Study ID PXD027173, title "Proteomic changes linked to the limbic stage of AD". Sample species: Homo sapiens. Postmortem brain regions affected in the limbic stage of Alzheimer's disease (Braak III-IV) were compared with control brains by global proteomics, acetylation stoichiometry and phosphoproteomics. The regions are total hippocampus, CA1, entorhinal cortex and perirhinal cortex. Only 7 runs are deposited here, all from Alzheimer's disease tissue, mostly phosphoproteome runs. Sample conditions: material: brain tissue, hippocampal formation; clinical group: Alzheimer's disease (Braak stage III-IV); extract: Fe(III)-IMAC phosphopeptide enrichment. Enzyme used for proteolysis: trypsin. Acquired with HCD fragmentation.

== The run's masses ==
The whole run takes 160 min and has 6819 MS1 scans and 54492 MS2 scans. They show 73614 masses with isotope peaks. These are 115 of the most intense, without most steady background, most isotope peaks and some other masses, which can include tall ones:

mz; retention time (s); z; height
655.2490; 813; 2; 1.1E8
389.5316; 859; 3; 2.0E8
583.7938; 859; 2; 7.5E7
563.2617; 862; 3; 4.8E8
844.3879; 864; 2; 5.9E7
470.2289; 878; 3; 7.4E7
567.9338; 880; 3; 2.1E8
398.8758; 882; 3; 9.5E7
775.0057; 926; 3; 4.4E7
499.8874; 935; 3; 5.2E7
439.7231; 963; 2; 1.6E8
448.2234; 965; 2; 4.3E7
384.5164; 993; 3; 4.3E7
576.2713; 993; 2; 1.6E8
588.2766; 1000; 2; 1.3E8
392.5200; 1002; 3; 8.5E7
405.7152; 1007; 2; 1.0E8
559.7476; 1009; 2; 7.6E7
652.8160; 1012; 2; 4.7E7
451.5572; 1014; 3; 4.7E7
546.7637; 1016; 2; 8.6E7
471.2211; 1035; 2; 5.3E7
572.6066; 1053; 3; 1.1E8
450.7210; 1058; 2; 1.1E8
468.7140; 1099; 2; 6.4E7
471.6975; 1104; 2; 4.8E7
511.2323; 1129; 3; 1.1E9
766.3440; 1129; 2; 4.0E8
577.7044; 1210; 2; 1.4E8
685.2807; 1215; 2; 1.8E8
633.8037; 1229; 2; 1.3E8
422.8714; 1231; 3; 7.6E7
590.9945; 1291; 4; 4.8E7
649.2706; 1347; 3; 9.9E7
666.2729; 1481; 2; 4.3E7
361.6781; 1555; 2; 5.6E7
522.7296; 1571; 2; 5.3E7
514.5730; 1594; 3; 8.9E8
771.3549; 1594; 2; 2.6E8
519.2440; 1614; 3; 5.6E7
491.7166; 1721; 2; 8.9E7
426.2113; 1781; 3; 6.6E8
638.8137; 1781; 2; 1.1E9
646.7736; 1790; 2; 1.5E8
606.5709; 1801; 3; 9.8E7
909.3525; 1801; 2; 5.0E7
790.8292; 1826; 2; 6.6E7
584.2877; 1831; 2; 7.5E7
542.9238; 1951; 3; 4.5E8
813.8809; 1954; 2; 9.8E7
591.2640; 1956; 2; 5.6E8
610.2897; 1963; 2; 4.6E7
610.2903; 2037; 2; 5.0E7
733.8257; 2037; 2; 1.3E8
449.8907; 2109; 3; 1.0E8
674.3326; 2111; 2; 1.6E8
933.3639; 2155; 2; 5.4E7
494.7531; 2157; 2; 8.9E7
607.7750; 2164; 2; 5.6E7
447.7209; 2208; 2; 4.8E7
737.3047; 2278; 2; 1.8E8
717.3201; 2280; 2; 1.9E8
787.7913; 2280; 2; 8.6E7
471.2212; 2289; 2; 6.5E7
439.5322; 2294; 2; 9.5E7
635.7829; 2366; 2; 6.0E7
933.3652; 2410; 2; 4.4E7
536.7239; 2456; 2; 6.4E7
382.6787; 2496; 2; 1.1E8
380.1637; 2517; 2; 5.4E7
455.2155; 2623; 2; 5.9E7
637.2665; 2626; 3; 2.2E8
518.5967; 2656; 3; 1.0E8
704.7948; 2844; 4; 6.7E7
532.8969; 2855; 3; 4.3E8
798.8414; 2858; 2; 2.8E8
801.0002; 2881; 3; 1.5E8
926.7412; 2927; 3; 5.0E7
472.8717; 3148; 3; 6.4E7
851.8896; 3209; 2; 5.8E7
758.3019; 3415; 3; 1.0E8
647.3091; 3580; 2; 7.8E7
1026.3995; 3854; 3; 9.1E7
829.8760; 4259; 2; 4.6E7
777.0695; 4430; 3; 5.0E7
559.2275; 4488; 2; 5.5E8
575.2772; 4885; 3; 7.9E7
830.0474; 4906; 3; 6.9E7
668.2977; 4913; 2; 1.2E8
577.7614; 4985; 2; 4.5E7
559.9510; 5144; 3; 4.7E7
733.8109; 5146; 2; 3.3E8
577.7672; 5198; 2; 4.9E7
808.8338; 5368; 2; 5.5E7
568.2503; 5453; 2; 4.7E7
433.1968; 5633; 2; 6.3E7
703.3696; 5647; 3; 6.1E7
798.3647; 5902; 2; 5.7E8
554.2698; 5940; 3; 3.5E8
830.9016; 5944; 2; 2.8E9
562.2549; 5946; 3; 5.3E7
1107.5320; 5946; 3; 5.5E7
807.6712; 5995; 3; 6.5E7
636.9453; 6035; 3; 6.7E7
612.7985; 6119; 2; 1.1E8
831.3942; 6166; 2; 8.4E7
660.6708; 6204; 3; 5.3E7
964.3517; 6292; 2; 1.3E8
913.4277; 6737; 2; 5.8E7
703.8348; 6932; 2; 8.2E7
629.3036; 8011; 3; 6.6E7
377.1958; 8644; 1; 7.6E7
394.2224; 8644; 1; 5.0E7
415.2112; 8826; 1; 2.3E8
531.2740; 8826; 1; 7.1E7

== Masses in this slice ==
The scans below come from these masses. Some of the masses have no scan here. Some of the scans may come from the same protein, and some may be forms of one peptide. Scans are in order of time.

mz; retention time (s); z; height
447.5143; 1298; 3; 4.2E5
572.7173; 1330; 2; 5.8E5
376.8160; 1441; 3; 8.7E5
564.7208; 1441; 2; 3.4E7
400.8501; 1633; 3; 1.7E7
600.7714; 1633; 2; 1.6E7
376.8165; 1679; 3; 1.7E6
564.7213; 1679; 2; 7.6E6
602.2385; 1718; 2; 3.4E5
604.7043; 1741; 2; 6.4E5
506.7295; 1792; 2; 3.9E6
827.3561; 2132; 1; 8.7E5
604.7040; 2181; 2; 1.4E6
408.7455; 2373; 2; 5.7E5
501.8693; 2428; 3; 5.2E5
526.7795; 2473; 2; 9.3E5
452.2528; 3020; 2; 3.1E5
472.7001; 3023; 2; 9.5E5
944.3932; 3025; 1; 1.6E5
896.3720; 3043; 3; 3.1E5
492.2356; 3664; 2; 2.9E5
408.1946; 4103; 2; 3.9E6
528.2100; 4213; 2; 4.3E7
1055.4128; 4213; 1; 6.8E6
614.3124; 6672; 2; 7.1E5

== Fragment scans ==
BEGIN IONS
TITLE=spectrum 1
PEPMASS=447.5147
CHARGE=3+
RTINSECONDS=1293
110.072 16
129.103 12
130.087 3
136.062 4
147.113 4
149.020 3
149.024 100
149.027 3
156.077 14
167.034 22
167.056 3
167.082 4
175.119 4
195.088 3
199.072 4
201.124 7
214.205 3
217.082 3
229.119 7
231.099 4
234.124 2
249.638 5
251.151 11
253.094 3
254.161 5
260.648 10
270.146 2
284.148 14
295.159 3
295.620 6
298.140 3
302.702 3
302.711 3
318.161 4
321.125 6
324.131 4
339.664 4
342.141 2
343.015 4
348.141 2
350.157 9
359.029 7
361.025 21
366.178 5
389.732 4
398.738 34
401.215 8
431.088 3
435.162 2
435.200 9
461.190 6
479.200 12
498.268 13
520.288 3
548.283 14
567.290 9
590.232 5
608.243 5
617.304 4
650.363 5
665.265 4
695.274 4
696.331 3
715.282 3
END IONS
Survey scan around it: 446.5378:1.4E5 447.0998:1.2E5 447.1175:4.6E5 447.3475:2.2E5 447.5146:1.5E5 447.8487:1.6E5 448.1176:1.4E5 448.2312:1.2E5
Likeliest peptide: LHDS(+79.97)ISEEGHH
ID confidence: 99%
From: Calcium/calmodulin-dependent protein kinase type II subunit alpha (CAMK2A, Q9UQM7)
Peak annotations:
* 156.077 = y1
* 350.157 = y3
* 479.200 = y4
* 608.243 = y5
* 695.274 = y6
* 348.141 = y6++
* 251.151 = b2
* 366.178 = b3
* 461.190 = y4-H2O
* 231.099 = y4-H2O++
* 590.232 = y5-H2O
* 295.620 = y5-H2O++
* 435.200 = b4-H3PO4
* 548.283 = b5-H3PO4
* 715.282 = b6-H2O
* 318.161 = b6-H3PO4++
* 324.131 = EGH internal
* 110.072 = immonium H

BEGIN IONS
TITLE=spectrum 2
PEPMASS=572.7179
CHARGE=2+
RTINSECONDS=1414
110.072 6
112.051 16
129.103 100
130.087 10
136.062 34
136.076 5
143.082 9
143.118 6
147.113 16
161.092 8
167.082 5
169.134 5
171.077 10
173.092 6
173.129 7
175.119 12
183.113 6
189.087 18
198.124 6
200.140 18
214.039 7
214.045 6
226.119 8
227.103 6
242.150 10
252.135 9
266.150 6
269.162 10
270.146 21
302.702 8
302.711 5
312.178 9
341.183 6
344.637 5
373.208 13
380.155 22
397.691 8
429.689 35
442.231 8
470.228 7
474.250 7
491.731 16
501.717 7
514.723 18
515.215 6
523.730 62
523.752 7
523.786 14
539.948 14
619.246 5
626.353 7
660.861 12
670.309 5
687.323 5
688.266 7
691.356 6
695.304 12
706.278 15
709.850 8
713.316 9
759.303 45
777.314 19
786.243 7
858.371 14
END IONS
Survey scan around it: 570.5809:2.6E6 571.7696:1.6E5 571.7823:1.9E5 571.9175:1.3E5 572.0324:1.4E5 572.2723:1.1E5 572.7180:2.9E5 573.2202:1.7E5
Likeliest peptide: STVAS(+79.97)C(+57.02)M(+15.99)HR
ID confidence: 99%
From: Calcium/calmodulin-dependent protein kinase type II subunit alpha (CAMK2A, Q9UQM7)
Peak annotations:
* 175.119 = y1
* 312.178 = y2
* 619.246 = y4
* 786.243 = y5
* 189.087 = b2
* 688.266 = y5-H3PO4
* 344.637 = y5-H3PO4++
* 759.303 = y6-H3PO4
* 380.155 = y6-H3PO4++
* 858.371 = y7-H3PO4
* 429.689 = y7-H3PO4++
* 171.077 = b2-H2O
* 270.146 = b3-H2O
* 341.183 = b4-H2O
* 161.092 = a2
* 523.730 = p-H3PO4++
* 110.072 = immonium H

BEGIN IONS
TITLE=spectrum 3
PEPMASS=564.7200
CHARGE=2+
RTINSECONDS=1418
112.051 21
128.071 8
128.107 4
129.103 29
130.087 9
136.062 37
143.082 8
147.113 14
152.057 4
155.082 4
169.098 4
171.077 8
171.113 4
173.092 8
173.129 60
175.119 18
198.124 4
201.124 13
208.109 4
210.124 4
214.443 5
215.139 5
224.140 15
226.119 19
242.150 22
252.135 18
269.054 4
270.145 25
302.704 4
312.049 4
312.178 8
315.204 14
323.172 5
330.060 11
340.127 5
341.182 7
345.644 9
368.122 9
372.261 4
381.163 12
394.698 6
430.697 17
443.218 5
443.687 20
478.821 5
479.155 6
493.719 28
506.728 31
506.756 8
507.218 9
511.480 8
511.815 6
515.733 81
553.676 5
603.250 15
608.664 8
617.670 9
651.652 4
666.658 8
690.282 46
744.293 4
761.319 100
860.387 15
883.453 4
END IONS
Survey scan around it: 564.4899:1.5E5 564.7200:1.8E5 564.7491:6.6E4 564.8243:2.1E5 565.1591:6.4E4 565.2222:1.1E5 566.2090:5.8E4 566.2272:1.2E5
Relative to scan 2, this peptide measures about 16.00 Da lighter. The peaks in common include scan 2's y1 and y2. Moved by the same mass: scan 2's y4 to 603.250.
Likeliest peptide: S(+79.97)TVASC(+57.02)MHR
ID confidence: 55%
Other contenders: ST(+79.97)VASC(+57.02)MHR - 40%
From: Calcium/calmodulin-dependent protein kinase type II subunit alpha (CAMK2A, Q9UQM7)
Peak annotations under the best match:
* 175.119 = y1
* 312.178 = y2
* 443.218 = y3
* 603.250 = y4
* 690.282 = y5
* 345.644 = y5++
* 761.319 = y6
* 381.163 = y6++
* 860.387 = y7
* 430.697 = y7++
* 269.054 = b2
* 368.122 = b3
* 744.293 = y6-NH3
* 171.077 = b2-H3PO4
* 270.145 = b3-H3PO4
* 341.182 = b4-H3PO4
* 340.127 = a3
* 515.733 = p-H3PO4++
* 171.113 = VA internal
* 173.129 = TV-CO internal
* 201.124 = TV internal

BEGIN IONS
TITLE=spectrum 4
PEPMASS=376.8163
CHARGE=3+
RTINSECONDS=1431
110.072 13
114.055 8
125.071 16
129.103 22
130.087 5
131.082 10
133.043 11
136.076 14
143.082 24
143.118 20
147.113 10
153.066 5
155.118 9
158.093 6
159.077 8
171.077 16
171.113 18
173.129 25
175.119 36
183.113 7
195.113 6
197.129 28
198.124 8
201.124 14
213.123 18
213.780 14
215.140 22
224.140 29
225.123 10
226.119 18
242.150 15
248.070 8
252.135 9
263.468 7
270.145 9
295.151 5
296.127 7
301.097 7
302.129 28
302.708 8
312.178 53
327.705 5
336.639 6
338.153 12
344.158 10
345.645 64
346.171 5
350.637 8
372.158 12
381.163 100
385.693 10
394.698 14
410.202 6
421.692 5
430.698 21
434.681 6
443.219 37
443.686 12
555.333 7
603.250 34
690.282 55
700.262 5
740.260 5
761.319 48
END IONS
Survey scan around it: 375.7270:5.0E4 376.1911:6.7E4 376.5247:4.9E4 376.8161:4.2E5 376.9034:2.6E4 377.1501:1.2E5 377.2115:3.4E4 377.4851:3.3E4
Against scan 2, this peptide measures about 15.99 Da lighter. Shared peaks include that scan's y1 and y2. Moved by the same mass: that scan's y4 to 603.250.
Likeliest peptide: S(+79.97)TVASC(+57.02)MHR
ID confidence: 75%
Other contenders: ST(+79.97)VASC(+57.02)MHR - 20%
From: Calcium/calmodulin-dependent protein kinase type II subunit alpha (CAMK2A, Q9UQM7)
Peak annotations under the best match:
* 175.119 = y1
* 312.178 = y2
* 443.219 = y3
* 603.250 = y4
* 302.129 = y4++
* 690.282 = y5
* 345.645 = y5++
* 761.319 = y6
* 381.163 = y6++
* 430.698 = y7++
* 158.093 = y1-NH3
* 295.151 = y2-NH3
* 336.639 = y5-H2O++
* 372.158 = y6-H2O++
* 421.692 = y7-H2O++
* 171.077 = b2-H3PO4
* 270.145 = b3-H3PO4
* 344.158 = p-H3PO4+++
* 131.082 = AS-CO internal
* 143.118 = VA-CO internal
* 159.077 = AS internal
* 171.113 = VA internal
* 173.129 = TV-CO internal
* 183.113 = TV-H2O internal
* 201.124 = TV internal
* 248.070 = SC(+57.02) internal
* 110.072 = immonium H
* 133.043 = immonium C(cam)

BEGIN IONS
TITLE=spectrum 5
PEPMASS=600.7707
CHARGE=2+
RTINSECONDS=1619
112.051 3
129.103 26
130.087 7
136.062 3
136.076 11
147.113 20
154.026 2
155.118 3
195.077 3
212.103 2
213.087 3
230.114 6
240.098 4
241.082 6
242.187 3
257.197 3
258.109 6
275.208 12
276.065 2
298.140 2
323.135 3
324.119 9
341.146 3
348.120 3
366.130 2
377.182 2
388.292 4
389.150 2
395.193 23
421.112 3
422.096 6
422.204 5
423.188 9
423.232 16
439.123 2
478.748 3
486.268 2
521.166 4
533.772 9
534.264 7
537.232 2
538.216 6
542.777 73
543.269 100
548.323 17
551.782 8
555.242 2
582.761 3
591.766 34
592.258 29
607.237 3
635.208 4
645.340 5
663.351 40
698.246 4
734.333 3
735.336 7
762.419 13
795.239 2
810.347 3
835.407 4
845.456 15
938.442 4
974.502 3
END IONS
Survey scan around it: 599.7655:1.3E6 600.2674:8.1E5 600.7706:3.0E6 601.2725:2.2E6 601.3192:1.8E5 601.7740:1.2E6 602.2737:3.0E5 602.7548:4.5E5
Likeliest peptide: QET(+79.97)VDC(+57.02)LKK
ID confidence: 99%
From: Calcium/calmodulin-dependent protein kinase type II subunit alpha (CAMK2A, Q9UQM7) (or a close relative)
Peak annotations:
* 147.113 = y1
* 275.208 = y2
* 388.292 = y3
* 548.323 = y4
* 663.351 = y5
* 762.419 = y6
* 258.109 = b2
* 439.123 = b3
* 129.103 = y1-H2O
* 130.087 = y1-NH3
* 257.197 = y2-H2O
* 645.340 = y5-H2O
* 845.456 = y7-H3PO4
* 423.232 = y7-H3PO4++
* 974.502 = y8-H3PO4
* 240.098 = b2-H2O
* 241.082 = b2-NH3
* 341.146 = b3-H3PO4
* 421.112 = b3-H2O
* 422.096 = b3-NH3
* 521.166 = b4-NH3
* 555.242 = b5-H3PO4
* 635.208 = b5-H2O
* 795.239 = b6-H2O
* 230.114 = a2
* 551.782 = p-H3PO4++
* 591.766 = p-H2O++
* 592.258 = p-NH3++
* 242.187 = LK internal
* 276.065 = DC(+57.02) internal
* 389.150 = DC(+57.02)L internal

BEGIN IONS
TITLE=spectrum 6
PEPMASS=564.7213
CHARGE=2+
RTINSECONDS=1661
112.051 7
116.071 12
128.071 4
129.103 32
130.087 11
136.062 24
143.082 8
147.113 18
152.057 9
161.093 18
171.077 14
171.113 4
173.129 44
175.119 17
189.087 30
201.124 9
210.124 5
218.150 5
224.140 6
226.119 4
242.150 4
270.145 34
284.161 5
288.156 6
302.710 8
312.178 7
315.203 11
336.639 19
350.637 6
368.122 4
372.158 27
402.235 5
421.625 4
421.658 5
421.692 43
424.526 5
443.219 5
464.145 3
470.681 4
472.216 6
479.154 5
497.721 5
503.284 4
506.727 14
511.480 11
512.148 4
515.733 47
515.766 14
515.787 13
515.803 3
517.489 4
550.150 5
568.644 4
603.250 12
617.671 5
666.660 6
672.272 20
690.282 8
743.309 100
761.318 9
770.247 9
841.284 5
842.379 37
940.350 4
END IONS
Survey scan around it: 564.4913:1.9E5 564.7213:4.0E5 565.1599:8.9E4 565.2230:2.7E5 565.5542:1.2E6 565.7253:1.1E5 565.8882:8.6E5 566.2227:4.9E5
Relative to scan 2, the neutral mass is about 15.99 Da lighter. Recurring here: scan 2's b2, y1 and y2. Moved by the same mass: scan 2's y4 to 603.250, y5 to 770.247.
Likeliest peptide: STVAS(+79.97)C(+57.02)MHR
ID confidence: 99%
From: Calcium/calmodulin-dependent protein kinase type II subunit alpha (CAMK2A, Q9UQM7)
Peak annotations:
* 175.119 = y1
* 312.178 = y2
* 443.219 = y3
* 603.250 = y4
* 770.247 = y5
* 841.284 = y6
* 940.350 = y7
* 470.681 = y7++
* 189.087 = b2
* 288.156 = b3
* 672.272 = y5-H3PO4
* 336.639 = y5-H3PO4++
* 743.309 = y6-H3PO4
* 372.158 = y6-H3PO4++
* 842.379 = y7-H3PO4
* 421.692 = y7-H3PO4++
* 472.216 = y8-H3PO4++
* 171.077 = b2-H2O
* 270.145 = b3-H2O
* 161.093 = a2
* 515.733 = p-H3PO4++
* 171.113 = VA internal
* 173.129 = TV-CO internal
* 201.124 = TV internal

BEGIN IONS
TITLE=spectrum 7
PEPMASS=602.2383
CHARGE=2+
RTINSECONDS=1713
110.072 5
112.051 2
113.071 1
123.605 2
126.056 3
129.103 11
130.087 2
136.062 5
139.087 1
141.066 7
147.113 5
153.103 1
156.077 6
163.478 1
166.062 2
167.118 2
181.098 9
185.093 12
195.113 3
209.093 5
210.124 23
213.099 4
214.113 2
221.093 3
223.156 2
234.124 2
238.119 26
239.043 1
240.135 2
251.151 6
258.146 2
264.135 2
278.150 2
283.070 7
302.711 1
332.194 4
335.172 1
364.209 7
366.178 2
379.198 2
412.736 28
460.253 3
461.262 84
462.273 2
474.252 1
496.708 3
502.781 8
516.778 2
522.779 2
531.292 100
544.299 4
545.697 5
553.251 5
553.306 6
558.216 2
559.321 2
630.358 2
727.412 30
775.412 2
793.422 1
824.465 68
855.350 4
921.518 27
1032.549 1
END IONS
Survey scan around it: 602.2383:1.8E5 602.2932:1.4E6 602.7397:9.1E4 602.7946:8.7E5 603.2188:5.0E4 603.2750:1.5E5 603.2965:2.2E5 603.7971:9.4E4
Against scan 1, this peptide measures about 137.06 Da lighter. Shared peaks include scan 1's b2, b3 and y1. Shifted by that mass: scan 1's y3 to 213.099 (y2 here), y6 to 558.216 (y5 here).
Likeliest peptide: LHDS(+79.97)ISEEGH
ID confidence: 80%
From: Calcium/calmodulin-dependent protein kinase type II subunit alpha (CAMK2A, Q9UQM7), if the peptide is right
Peak annotations:
* 156.077 = y1
* 213.099 = y2
* 558.216 = y5
* 545.697 = y9++
* 251.151 = b2
* 366.178 = b3
* 855.350 = y8-H3PO4
* 496.708 = y9-H3PO4++
* 223.156 = a2
* 553.251 = p-H3PO4++
* 110.072 = immonium H

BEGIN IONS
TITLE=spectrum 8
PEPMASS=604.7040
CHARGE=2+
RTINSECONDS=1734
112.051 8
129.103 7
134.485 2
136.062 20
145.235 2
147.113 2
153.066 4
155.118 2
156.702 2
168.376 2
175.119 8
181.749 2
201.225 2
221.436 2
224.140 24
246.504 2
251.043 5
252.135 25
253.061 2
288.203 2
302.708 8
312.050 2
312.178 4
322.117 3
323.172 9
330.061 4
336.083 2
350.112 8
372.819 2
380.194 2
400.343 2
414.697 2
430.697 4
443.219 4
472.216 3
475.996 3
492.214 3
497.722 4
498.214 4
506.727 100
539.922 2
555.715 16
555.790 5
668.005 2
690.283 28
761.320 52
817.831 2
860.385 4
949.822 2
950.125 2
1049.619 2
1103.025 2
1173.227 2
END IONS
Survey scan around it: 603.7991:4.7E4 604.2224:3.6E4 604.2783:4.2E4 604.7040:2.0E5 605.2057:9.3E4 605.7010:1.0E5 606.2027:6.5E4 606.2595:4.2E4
Against scan 6, this peptide measures about 79.97 Da heavier. Recurring here: scan 6's y1, y2 and y3.
Likeliest peptide: S(+79.97)T(+79.97)VASC(+57.02)MHR
ID confidence: 99%
From: Calcium/calmodulin-dependent protein kinase type II subunit alpha (CAMK2A, Q9UQM7)
Peak annotations:
* 175.119 = y1
* 312.178 = y2
* 443.219 = y3
* 690.283 = y5
* 761.320 = y6
* 860.385 = y7
* 430.697 = y7++
* 472.216 = y8-H3PO4++
* 251.043 = b2-H3PO4
* 350.112 = b3-H3PO4
* 555.715 = p-H3PO4++

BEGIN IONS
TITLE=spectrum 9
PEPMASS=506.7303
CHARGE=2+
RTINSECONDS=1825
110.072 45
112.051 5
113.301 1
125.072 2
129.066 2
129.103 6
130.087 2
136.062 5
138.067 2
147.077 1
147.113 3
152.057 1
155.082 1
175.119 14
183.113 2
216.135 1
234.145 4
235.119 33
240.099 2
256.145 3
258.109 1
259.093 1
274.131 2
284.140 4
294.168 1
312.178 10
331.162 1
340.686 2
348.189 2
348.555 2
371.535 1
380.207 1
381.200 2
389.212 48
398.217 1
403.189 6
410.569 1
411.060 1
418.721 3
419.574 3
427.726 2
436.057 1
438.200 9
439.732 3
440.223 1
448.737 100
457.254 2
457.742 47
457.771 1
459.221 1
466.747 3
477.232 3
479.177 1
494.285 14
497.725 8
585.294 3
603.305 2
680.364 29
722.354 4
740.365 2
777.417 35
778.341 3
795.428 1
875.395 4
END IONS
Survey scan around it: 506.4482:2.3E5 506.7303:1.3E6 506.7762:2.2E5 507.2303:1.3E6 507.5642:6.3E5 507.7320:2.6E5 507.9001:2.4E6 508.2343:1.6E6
Likeliest peptide: HPWIS(+79.97)HR
ID confidence: 99%
From: Calcium/calmodulin-dependent protein kinase type II subunit alpha (CAMK2A, Q9UQM7)
Peak annotations:
* 175.119 = y1
* 312.178 = y2
* 479.177 = y3
* 778.341 = y5
* 875.395 = y6
* 438.200 = y6++
* 235.119 = b2
* 294.168 = y2-H2O
* 381.200 = y3-H3PO4
* 494.285 = y4-H3PO4
* 680.364 = y5-H3PO4
* 340.686 = y5-H3PO4++
* 777.417 = y6-H3PO4
* 389.212 = y6-H3PO4++
* 403.189 = b3-H2O
* 603.305 = b5-H3PO4
* 740.365 = b6-H3PO4
* 457.742 = p-H3PO4++
* 497.725 = p-H2O++
* 256.145 = PW-CO internal
* 284.140 = PW internal
* 110.072 = immonium H

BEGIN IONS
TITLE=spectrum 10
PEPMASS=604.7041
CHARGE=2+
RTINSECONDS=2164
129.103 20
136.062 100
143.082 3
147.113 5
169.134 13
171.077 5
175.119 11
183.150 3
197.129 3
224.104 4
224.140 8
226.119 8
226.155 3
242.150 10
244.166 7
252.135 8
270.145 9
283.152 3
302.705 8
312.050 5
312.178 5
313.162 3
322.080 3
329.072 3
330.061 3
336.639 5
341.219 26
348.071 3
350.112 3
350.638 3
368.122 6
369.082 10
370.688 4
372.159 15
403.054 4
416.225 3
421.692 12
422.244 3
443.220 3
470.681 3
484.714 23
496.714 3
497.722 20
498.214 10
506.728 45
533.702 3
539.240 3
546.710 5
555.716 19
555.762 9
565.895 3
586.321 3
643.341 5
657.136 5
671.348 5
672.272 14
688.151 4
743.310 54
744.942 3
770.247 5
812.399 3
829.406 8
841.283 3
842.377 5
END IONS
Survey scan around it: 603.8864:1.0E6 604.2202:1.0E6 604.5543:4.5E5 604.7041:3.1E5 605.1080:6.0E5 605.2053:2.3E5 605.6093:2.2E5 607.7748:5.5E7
The same precursor as scan 8, but 7 min later. A modification may sit on another residue here, which would move the fragments between the two sites. Shared peaks include that scan's y1, y2 and y3.
Likeliest peptide: S(+79.97)TVAS(+79.97)C(+57.02)MHR
ID confidence: 85%
Other contenders: ST(+79.97)VAS(+79.97)C(+57.02)MHR - 10%
From: Calcium/calmodulin-dependent protein kinase type II subunit alpha (CAMK2A, Q9UQM7)
Peak annotations under the best match:
* 175.119 = y1
* 312.178 = y2
* 443.220 = y3
* 770.247 = y5
* 841.283 = y6
* 470.681 = y7++
* 368.122 = b3
* 672.272 = y5-H3PO4
* 336.639 = y5-H3PO4++
* 743.310 = y6-H3PO4
* 372.159 = y6-H3PO4++
* 842.377 = y7-H3PO4
* 421.692 = y7-H3PO4++
* 171.077 = b2-H3PO4
* 270.145 = b3-H3PO4
* 350.112 = b3-H2O
* 555.716 = p-H3PO4++

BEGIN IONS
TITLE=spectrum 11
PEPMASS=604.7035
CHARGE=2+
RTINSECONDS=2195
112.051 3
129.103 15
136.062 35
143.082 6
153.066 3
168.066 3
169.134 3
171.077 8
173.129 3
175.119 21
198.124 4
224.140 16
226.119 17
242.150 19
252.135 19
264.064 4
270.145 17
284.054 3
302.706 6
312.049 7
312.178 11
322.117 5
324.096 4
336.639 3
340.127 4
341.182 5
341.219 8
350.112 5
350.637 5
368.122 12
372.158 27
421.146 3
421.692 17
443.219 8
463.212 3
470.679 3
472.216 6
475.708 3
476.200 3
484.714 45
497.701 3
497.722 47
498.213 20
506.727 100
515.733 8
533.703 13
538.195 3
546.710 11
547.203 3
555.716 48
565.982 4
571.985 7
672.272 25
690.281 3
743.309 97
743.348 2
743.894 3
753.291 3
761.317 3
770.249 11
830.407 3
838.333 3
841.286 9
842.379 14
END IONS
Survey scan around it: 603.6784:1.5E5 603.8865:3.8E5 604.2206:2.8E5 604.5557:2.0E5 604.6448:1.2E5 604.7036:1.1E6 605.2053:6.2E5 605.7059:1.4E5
The same precursor as scan 8, but 8 min later. A modification may sit on another residue here, which would move the fragments between the two sites. Shared peaks include that scan's y1, y2 and y3.
Likeliest peptide: S(+79.97)TVAS(+79.97)C(+57.02)MHR
ID confidence: 95%
From: Calcium/calmodulin-dependent protein kinase type II subunit alpha (CAMK2A, Q9UQM7)
Peak annotations:
* 175.119 = y1
* 312.178 = y2
* 443.219 = y3
* 770.249 = y5
* 841.286 = y6
* 421.146 = y6++
* 470.679 = y7++
* 368.122 = b3
* 672.272 = y5-H3PO4
* 336.639 = y5-H3PO4++
* 743.309 = y6-H3PO4
* 372.158 = y6-H3PO4++
* 842.379 = y7-H3PO4
* 421.692 = y7-H3PO4++
* 472.216 = y8-H3PO4++
* 171.077 = b2-H3PO4
* 270.145 = b3-H3PO4
* 350.112 = b3-H2O
* 341.182 = b4-H3PO4
* 340.127 = a3
* 555.716 = p-H3PO4++

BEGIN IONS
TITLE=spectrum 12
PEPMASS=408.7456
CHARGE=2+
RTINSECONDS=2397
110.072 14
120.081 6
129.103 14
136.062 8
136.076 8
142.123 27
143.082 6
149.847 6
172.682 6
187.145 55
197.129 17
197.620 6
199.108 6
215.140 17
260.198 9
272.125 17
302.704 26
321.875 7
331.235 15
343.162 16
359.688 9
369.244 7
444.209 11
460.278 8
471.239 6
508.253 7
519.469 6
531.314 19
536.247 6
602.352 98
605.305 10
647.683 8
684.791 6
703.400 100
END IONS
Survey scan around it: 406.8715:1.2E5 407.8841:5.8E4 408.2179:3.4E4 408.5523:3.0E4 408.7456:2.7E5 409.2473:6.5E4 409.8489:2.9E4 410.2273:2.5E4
Likeliest peptide: ITAAEALK
ID confidence: 98%
From: Calcium/calmodulin-dependent protein kinase type II subunit alpha (CAMK2A, Q9UQM7) (or a close relative)
Peak annotations:
* 260.198 = y2
* 331.235 = y3
* 460.278 = y4
* 531.314 = y5
* 602.352 = y6
* 703.400 = y7
* 215.140 = b2
* 129.103 = y1-H2O
* 197.129 = b2-H2O
* 187.145 = a2
* 143.082 = AA internal
* 272.125 = AAE internal
* 343.162 = AAEA internal

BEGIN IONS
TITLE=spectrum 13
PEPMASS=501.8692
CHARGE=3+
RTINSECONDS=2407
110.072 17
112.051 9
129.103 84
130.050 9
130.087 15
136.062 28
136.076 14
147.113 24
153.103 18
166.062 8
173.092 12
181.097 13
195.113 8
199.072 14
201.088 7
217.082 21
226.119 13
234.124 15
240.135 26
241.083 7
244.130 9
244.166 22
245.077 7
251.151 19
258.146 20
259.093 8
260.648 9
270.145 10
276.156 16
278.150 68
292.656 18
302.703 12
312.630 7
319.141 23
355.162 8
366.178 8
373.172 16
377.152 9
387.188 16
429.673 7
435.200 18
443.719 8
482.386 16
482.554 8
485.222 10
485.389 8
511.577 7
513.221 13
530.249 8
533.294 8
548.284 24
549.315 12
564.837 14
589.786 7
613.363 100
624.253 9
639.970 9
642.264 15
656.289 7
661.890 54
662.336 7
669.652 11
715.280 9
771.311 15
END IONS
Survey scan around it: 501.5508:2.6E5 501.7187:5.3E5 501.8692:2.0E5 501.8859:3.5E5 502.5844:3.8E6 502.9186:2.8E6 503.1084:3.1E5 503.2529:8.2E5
Relative to scan 1, this peptide measures about 163.06 Da heavier. Recurring here: that scan's b2 and b3. Moved by the same mass, divided by the ion's charge: scan 1's y1 to 319.141 (y2 here), y3 to 513.221 (y4 here), y4 to 642.264 (y5 here), y5 to 771.311 (y6 here), y6++ to 429.673 (y7++ here).
Likeliest peptide: LHDS(+79.97)ISEEGHHY
ID confidence: 98%
From: Calcium/calmodulin-dependent protein kinase type II subunit alpha (CAMK2A, Q9UQM7)
Peak annotations:
* 319.141 = y2
* 513.221 = y4
* 642.264 = y5
* 771.311 = y6
* 429.673 = y7++
* 251.151 = b2
* 366.178 = b3
* 624.253 = y5-H2O
* 312.630 = y5-H2O++
* 377.152 = y6-H2O++
* 435.200 = b4-H3PO4
* 548.284 = b5-H3PO4
* 715.280 = b6-H2O
* 110.072 = immonium H
* 136.076 = immonium Y

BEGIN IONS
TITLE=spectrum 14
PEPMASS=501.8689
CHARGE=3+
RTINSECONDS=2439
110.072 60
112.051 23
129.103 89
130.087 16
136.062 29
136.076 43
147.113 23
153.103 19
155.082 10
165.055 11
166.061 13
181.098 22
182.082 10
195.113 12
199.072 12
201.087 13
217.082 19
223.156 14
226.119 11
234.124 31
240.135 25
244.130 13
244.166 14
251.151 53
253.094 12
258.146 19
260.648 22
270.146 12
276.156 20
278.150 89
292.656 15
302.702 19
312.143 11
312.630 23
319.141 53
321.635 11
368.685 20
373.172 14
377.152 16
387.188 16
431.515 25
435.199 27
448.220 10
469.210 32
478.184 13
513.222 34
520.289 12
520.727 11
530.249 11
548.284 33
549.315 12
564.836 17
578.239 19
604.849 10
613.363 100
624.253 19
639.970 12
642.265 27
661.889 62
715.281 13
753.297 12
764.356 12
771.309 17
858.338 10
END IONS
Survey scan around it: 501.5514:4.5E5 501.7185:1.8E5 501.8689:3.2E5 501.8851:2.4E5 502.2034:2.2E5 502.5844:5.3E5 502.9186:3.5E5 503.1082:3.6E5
Same precursor as scan 13. Shared peaks include that scan's b2, y2, y4, y5 and y6.
Likeliest peptide: LHDS(+79.97)ISEEGHHY
ID confidence: 99%
From: Calcium/calmodulin-dependent protein kinase type II subunit alpha (CAMK2A, Q9UQM7)
Peak annotations:
* 182.082 = y1
* 319.141 = y2
* 513.222 = y4
* 642.265 = y5
* 321.635 = y5++
* 771.309 = y6
* 858.338 = y7
* 251.151 = b2
* 624.253 = y5-H2O
* 312.630 = y5-H2O++
* 753.297 = y6-H2O
* 377.152 = y6-H2O++
* 520.727 = y9-H3PO4++
* 578.239 = y10-H3PO4++
* 435.199 = b4-H3PO4
* 548.284 = b5-H3PO4
* 715.281 = b6-H2O
* 764.356 = b7-H3PO4
* 223.156 = a2
* 469.210 = p-H3PO4+++
* 110.072 = immonium H
* 136.076 = immonium Y

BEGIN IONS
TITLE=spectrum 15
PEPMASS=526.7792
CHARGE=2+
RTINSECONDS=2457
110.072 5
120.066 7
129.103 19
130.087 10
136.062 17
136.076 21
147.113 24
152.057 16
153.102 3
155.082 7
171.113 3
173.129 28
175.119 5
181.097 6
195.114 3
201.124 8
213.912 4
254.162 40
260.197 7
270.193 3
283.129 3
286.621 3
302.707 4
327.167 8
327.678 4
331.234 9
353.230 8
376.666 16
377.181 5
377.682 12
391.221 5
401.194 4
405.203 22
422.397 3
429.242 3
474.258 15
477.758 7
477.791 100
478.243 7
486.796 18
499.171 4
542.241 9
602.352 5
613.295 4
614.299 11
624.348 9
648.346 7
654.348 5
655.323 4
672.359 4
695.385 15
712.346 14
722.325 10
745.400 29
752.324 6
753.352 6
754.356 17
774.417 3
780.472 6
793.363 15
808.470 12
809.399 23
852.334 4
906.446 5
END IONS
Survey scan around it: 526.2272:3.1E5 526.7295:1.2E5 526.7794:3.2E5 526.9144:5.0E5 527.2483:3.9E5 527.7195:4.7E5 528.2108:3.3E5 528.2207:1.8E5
Against scan 12, this peptide measures about 236.07 Da heavier. Recurring here: scan 12's y2, y3 and y6.
Likeliest peptide: RIT(+79.97)AAEALK
ID confidence: 99%
From: Calcium/calmodulin-dependent protein kinase type II subunit alpha (CAMK2A, Q9UQM7)
Peak annotations:
* 147.113 = y1
* 260.197 = y2
* 331.234 = y3
* 602.352 = y6
* 270.193 = b2
* 722.325 = b6
* 793.363 = b7
* 906.446 = b8
* 129.103 = y1-H2O
* 130.087 = y1-NH3
* 353.230 = b3-H3PO4
* 624.348 = b6-H3PO4
* 695.385 = b7-H3PO4
* 808.470 = b8-H3PO4
* 477.791 = p-H3PO4++

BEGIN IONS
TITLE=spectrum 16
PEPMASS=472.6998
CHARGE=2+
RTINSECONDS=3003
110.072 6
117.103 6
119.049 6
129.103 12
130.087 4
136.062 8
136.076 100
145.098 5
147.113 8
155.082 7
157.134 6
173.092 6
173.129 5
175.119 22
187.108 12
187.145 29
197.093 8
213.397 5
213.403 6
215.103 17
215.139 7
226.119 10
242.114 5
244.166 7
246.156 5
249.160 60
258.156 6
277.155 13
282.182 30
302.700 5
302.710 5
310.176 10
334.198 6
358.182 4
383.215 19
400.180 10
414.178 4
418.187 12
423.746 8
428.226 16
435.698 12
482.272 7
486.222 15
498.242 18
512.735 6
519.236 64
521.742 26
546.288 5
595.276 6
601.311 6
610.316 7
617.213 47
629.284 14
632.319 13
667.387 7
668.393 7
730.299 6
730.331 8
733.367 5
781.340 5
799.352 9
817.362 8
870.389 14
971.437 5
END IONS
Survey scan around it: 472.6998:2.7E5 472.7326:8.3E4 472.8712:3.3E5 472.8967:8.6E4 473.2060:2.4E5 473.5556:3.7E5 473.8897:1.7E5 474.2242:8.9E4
Likeliest peptide: (+42.01)-ATITC(+57.02)T(+79.97)R
ID confidence: 98%
From: Calcium/calmodulin-dependent protein kinase type II subunit alpha (CAMK2A, Q9UQM7)
Peak annotations:
* 175.119 = y1
* 617.213 = y4
* 730.299 = y5
* 215.103 = b2
* 258.156 = y2-H3PO4
* 418.187 = y3-H3PO4
* 519.236 = y4-H3PO4
* 632.319 = y5-H3PO4
* 733.367 = y6-H3PO4
* 197.093 = b2-H2O
* 310.176 = b3-H2O
* 187.108 = a2

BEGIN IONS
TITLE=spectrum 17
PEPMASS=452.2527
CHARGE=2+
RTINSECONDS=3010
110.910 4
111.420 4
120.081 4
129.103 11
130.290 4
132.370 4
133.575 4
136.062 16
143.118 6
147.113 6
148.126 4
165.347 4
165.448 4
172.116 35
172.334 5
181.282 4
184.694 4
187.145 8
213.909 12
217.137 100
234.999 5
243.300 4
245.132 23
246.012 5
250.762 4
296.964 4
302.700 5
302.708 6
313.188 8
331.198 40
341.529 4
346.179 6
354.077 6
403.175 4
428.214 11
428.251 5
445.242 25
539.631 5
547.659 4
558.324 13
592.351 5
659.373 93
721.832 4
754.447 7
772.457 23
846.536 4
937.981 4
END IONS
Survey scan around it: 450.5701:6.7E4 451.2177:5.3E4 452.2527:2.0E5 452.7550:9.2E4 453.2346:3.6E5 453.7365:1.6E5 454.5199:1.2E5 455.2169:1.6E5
Likeliest peptide: MLTINPSK
ID confidence: 99%
From: Calcium/calmodulin-dependent protein kinase type II subunit alpha (CAMK2A, Q9UQM7)
Peak annotations:
* 147.113 = y1
* 331.198 = y3
* 445.242 = y4
* 558.324 = y5
* 659.373 = y6
* 772.457 = y7
* 245.132 = b2
* 346.179 = b3
* 129.103 = y1-H2O
* 313.188 = y3-H2O
* 428.214 = y4-NH3
* 754.447 = y7-H2O
* 217.137 = a2

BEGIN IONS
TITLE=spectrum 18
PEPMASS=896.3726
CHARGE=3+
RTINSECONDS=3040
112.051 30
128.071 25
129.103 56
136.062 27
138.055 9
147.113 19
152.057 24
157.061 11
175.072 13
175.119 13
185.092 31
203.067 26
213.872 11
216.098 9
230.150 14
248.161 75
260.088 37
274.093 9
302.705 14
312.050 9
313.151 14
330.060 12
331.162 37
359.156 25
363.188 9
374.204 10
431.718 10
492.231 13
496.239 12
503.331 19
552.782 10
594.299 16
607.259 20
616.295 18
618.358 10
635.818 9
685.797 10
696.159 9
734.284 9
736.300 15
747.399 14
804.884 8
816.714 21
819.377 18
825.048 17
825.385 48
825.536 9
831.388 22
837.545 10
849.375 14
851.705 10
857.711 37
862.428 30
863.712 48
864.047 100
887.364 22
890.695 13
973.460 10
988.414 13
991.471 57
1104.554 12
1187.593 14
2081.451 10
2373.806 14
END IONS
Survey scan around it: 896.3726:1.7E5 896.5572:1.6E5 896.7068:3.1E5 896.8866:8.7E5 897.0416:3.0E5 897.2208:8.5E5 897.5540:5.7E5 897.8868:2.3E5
Likeliest peptide: SDGVKESSES(+79.97)TNTT(+79.97)IEDEDTKVR
ID confidence: 30%
Other contenders: SDGVKES(+79.97)SESTNTT(+79.97)IEDEDTKVR - 15%; SDGVKESS(+79.97)ESTNTT(+79.97)IEDEDTKVR - 15%; SDGVKESSEST(+79.97)NTT(+79.97)IEDEDTKVR - 15%
From: Calcium/calmodulin-dependent protein kinase type II subunit alpha (CAMK2A, Q9UQM7), if the peptide is right
Peak annotations under the best match:
* 175.119 = y1
* 503.331 = y4
* 618.358 = y5
* 747.399 = y6
* 374.204 = y6++
* 862.428 = y7
* 431.718 = y7++
* 991.471 = y8
* 496.239 = y8++
* 1104.554 = y9
* 552.782 = y9++
* 203.067 = b2
* 260.088 = b3
* 359.156 = b4
* 616.295 = b6
* 973.460 = y8-H2O
* 1187.593 = y10-H3PO4
* 594.299 = y10-H3PO4++
* 175.072 = a2
* 331.162 = a4
* 863.712 = p-H3PO4+++
* 890.695 = p-NH3+++
* 864.047 = p-H3PO4+++ isotope

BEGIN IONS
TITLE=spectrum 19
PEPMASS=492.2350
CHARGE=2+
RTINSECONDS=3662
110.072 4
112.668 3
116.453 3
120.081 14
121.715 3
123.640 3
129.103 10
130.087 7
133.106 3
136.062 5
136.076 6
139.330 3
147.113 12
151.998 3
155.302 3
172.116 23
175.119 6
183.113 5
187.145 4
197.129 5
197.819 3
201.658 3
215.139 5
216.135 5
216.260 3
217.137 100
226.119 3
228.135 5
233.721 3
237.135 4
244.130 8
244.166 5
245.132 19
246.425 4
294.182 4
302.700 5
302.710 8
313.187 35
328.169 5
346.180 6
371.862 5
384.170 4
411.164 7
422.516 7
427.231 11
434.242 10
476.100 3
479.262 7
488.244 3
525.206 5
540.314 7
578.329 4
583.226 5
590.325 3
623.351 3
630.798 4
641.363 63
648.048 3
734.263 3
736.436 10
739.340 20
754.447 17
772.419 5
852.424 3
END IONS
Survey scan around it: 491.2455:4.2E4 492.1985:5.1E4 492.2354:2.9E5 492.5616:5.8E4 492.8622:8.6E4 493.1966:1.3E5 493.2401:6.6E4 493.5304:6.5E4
Compared with scan 17, the neutral mass is about 79.96 Da heavier. Recurring here: scan 17's b2, b3 and y1. Shifted by that mass: that scan's y3 to 411.164, y4 to 525.206, y6 to 739.340, y7 to 852.424.
Likeliest peptide: MLTINPS(+79.97)K
ID confidence: 99%
From: Calcium/calmodulin-dependent protein kinase type II subunit alpha (CAMK2A, Q9UQM7)
Peak annotations:
* 147.113 = y1
* 411.164 = y3
* 525.206 = y4
* 739.340 = y6
* 852.424 = y7
* 245.132 = b2
* 346.180 = b3
* 129.103 = y1-H2O
* 130.087 = y1-NH3
* 216.135 = y2-H3PO4
* 313.187 = y3-H3PO4
* 427.231 = y4-H3PO4
* 540.314 = y5-H3PO4
* 641.363 = y6-H3PO4
* 754.447 = y7-H3PO4
* 328.169 = b3-H2O
* 217.137 = a2
* 187.145 = LT-CO internal
* 197.129 = LT-H2O internal
* 215.139 = LT internal
* 228.135 = IN internal

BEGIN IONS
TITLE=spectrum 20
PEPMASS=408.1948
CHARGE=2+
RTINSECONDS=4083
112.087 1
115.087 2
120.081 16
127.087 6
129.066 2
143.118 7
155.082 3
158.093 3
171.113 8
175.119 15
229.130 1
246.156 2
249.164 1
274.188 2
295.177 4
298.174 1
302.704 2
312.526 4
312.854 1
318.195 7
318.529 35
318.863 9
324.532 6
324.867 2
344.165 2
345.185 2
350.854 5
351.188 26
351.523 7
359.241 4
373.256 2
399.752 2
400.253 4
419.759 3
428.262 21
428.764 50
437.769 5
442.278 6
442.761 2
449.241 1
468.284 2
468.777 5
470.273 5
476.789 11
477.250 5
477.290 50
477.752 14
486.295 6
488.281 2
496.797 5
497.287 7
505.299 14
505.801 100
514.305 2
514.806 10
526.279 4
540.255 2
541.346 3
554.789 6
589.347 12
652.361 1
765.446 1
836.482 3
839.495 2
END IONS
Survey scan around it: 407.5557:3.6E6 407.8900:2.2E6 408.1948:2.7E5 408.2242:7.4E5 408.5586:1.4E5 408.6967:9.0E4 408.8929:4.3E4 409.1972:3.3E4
Likeliest peptide: GAFS(+79.97)VVR
ID confidence: 90%
From: Calcium/calmodulin-dependent protein kinase type II subunit alpha (CAMK2A, Q9UQM7) (or a close relative)
Peak annotations:
* 175.119 = y1
* 274.188 = y2
* 373.256 = y3
* 540.255 = y4
* 344.165 = y5++
* 129.066 = b2
* 158.093 = y1-NH3
* 442.278 = y4-H3PO4
* 589.347 = y5-H3PO4
* 295.177 = y5-H3PO4++
* 112.087 = immonium R-NH3
* 120.081 = immonium F

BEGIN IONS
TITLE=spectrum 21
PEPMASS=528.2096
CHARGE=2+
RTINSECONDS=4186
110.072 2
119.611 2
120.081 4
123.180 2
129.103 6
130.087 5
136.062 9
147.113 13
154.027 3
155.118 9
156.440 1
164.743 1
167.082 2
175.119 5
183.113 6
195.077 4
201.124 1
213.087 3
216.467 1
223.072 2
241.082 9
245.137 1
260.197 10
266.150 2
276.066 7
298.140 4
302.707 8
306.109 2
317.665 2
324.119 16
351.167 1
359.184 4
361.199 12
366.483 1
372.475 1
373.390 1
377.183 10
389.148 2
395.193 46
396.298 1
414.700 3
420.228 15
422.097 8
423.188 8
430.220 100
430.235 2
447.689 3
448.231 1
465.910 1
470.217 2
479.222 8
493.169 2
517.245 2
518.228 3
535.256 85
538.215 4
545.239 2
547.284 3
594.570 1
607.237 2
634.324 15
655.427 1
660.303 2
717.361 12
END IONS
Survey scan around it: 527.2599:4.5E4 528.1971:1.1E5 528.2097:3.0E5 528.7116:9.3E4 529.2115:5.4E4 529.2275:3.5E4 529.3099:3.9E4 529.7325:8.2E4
Likeliest peptide: (-17.03)-QET(+79.97)VDC(+57.02)LK
ID confidence: 99%
From: Calcium/calmodulin-dependent protein kinase type II subunit alpha (CAMK2A, Q9UQM7) (or a close relative)
Peak annotations:
* 147.113 = y1
* 260.197 = y2
* 420.228 = y3
* 535.256 = y4
* 634.324 = y5
* 317.665 = y5++
* 241.082 = b2
* 422.097 = b3
* 129.103 = y1-H2O
* 130.087 = y1-NH3
* 517.245 = y4-H2O
* 518.228 = y4-NH3
* 717.361 = y6-H3PO4
* 359.184 = y6-H3PO4++
* 223.072 = b2-H2O
* 324.119 = b3-H3PO4
* 423.188 = b4-H3PO4
* 538.215 = b5-H3PO4
* 213.087 = a2
* 479.222 = p-H3PO4++
* 276.066 = DC(+57.02) internal
* 389.148 = DC(+57.02)L internal

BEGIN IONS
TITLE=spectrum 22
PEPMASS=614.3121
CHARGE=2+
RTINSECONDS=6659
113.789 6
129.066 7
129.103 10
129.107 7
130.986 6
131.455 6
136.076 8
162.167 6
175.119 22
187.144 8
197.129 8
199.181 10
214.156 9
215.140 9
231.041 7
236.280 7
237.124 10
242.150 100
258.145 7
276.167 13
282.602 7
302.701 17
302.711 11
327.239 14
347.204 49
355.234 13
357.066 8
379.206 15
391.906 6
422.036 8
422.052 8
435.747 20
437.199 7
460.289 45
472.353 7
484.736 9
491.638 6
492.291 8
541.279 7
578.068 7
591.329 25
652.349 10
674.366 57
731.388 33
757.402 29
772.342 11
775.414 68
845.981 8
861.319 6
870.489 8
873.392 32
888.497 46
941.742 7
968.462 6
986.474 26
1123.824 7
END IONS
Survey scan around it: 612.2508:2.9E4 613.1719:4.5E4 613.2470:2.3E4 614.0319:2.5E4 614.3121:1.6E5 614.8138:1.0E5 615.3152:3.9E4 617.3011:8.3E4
Likeliest peptide: GAILTT(+79.97)MLATR
ID confidence: 99%
From: Calcium/calmodulin-dependent protein kinase type II subunit alpha (CAMK2A, Q9UQM7) (or a close relative)
Peak annotations:
* 175.119 = y1
* 276.167 = y2
* 347.204 = y3
* 460.289 = y4
* 591.329 = y5
* 772.342 = y6
* 873.392 = y7
* 437.199 = y7++
* 986.474 = y8
* 129.066 = b2
* 242.150 = b3
* 355.234 = b4
* 674.366 = y6-H3PO4
* 775.414 = y7-H3PO4
* 888.497 = y8-H3PO4
* 968.462 = y8-H2O
* 484.736 = y8-H2O++
* 541.279 = y9-H2O++
* 214.156 = a3
* 327.239 = a4
* 187.144 = LT-CO internal
* 197.129 = LT-H2O internal
* 215.140 = LT internal

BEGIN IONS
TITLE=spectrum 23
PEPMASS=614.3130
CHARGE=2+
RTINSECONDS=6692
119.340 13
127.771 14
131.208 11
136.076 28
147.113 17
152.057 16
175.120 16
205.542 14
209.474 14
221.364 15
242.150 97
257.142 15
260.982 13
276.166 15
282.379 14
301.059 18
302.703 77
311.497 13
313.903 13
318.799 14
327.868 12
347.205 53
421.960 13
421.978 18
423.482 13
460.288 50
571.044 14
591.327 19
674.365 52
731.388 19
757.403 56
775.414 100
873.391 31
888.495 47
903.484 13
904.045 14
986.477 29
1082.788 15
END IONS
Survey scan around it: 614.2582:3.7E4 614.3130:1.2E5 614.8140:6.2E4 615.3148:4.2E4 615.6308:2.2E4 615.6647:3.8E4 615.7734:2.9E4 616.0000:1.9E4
Same precursor as scan 22. Recurring here: scan 22's b3, y1, y2, y3, y4, y5, y7 and y8.
Likeliest peptide: GAILTT(+79.97)MLATR
ID confidence: 95%
Other contenders: GAILT(+79.97)TMLATR - 5%
From: Calcium/calmodulin-dependent protein kinase type II subunit alpha (CAMK2A, Q9UQM7) (or a close relative)
Peak annotations under the best match:
* 175.120 = y1
* 276.166 = y2
* 347.205 = y3
* 460.288 = y4
* 591.327 = y5
* 873.391 = y7
* 986.477 = y8
* 242.150 = b3
* 674.365 = y6-H3PO4
* 775.414 = y7-H3PO4
* 888.495 = y8-H3PO4

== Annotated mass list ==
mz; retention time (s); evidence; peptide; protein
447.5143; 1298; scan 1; LHDS(+79.97)ISEEGHH; CAMK2A
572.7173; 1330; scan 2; STVAS(+79.97)C(+57.02)M(+15.99)HR; CAMK2A
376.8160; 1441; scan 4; S(+79.97)TVASC(+57.02)MHR (site uncertain); CAMK2A
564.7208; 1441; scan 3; S(+79.97)TVASC(+57.02)MHR (site uncertain); CAMK2A
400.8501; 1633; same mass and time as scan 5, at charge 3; QET(+79.97)VDC(+57.02)LKK; CAMK2A (or a close relative)
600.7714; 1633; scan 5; QET(+79.97)VDC(+57.02)LKK; CAMK2A (or a close relative)
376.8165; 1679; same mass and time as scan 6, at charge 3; STVAS(+79.97)C(+57.02)MHR; CAMK2A
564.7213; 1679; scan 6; STVAS(+79.97)C(+57.02)MHR; CAMK2A
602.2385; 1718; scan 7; LHDS(+79.97)ISEEGH (uncertain); CAMK2A, if the peptide is right
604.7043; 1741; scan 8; S(+79.97)T(+79.97)VASC(+57.02)MHR; CAMK2A
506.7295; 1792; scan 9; HPWIS(+79.97)HR; CAMK2A
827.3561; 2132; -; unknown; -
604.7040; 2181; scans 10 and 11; S(+79.97)TVAS(+79.97)C(+57.02)MHR; CAMK2A
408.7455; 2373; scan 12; ITAAEALK; CAMK2A (or a close relative)
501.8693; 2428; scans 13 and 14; LHDS(+79.97)ISEEGHHY; CAMK2A
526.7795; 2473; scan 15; RIT(+79.97)AAEALK; CAMK2A
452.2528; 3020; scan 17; MLTINPSK; CAMK2A
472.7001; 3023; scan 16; (+42.01)-ATITC(+57.02)T(+79.97)R; CAMK2A
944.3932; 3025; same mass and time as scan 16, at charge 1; (+42.01)-ATITC(+57.02)T(+79.97)R; CAMK2A
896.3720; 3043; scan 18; SDGVKESSES(+79.97)TNTT(+79.97)IEDEDTKVR (only a guess); CAMK2A, if the peptide is right
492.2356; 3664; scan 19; MLTINPS(+79.97)K; CAMK2A
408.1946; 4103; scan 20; GAFS(+79.97)VVR; CAMK2A (or a close relative)
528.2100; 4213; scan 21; (-17.03)-QET(+79.97)VDC(+57.02)LK; CAMK2A (or a close relative)
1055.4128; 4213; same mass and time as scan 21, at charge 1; (-17.03)-QET(+79.97)VDC(+57.02)LK; CAMK2A (or a close relative)
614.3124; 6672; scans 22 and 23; GAILTT(+79.97)MLATR; CAMK2A (or a close relative)

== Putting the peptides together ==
- Scans 1, 2, 3, 4, 5, 6, 8, 9, 10, 11, 12, 13, 14, 15, 16, 17, 19, 20, 21, 22 and 23: 12 peptides of Calcium/calmodulin-dependent protein kinase type II subunit alpha (CAMK2A, Q9UQM7). These scans cover residues 2-8, 22-28, 75-86, 251-292 and 301-311 of its 478 residues. 5 of the peptides could also come from a close relative. Scans 7 and 18 may belong here too.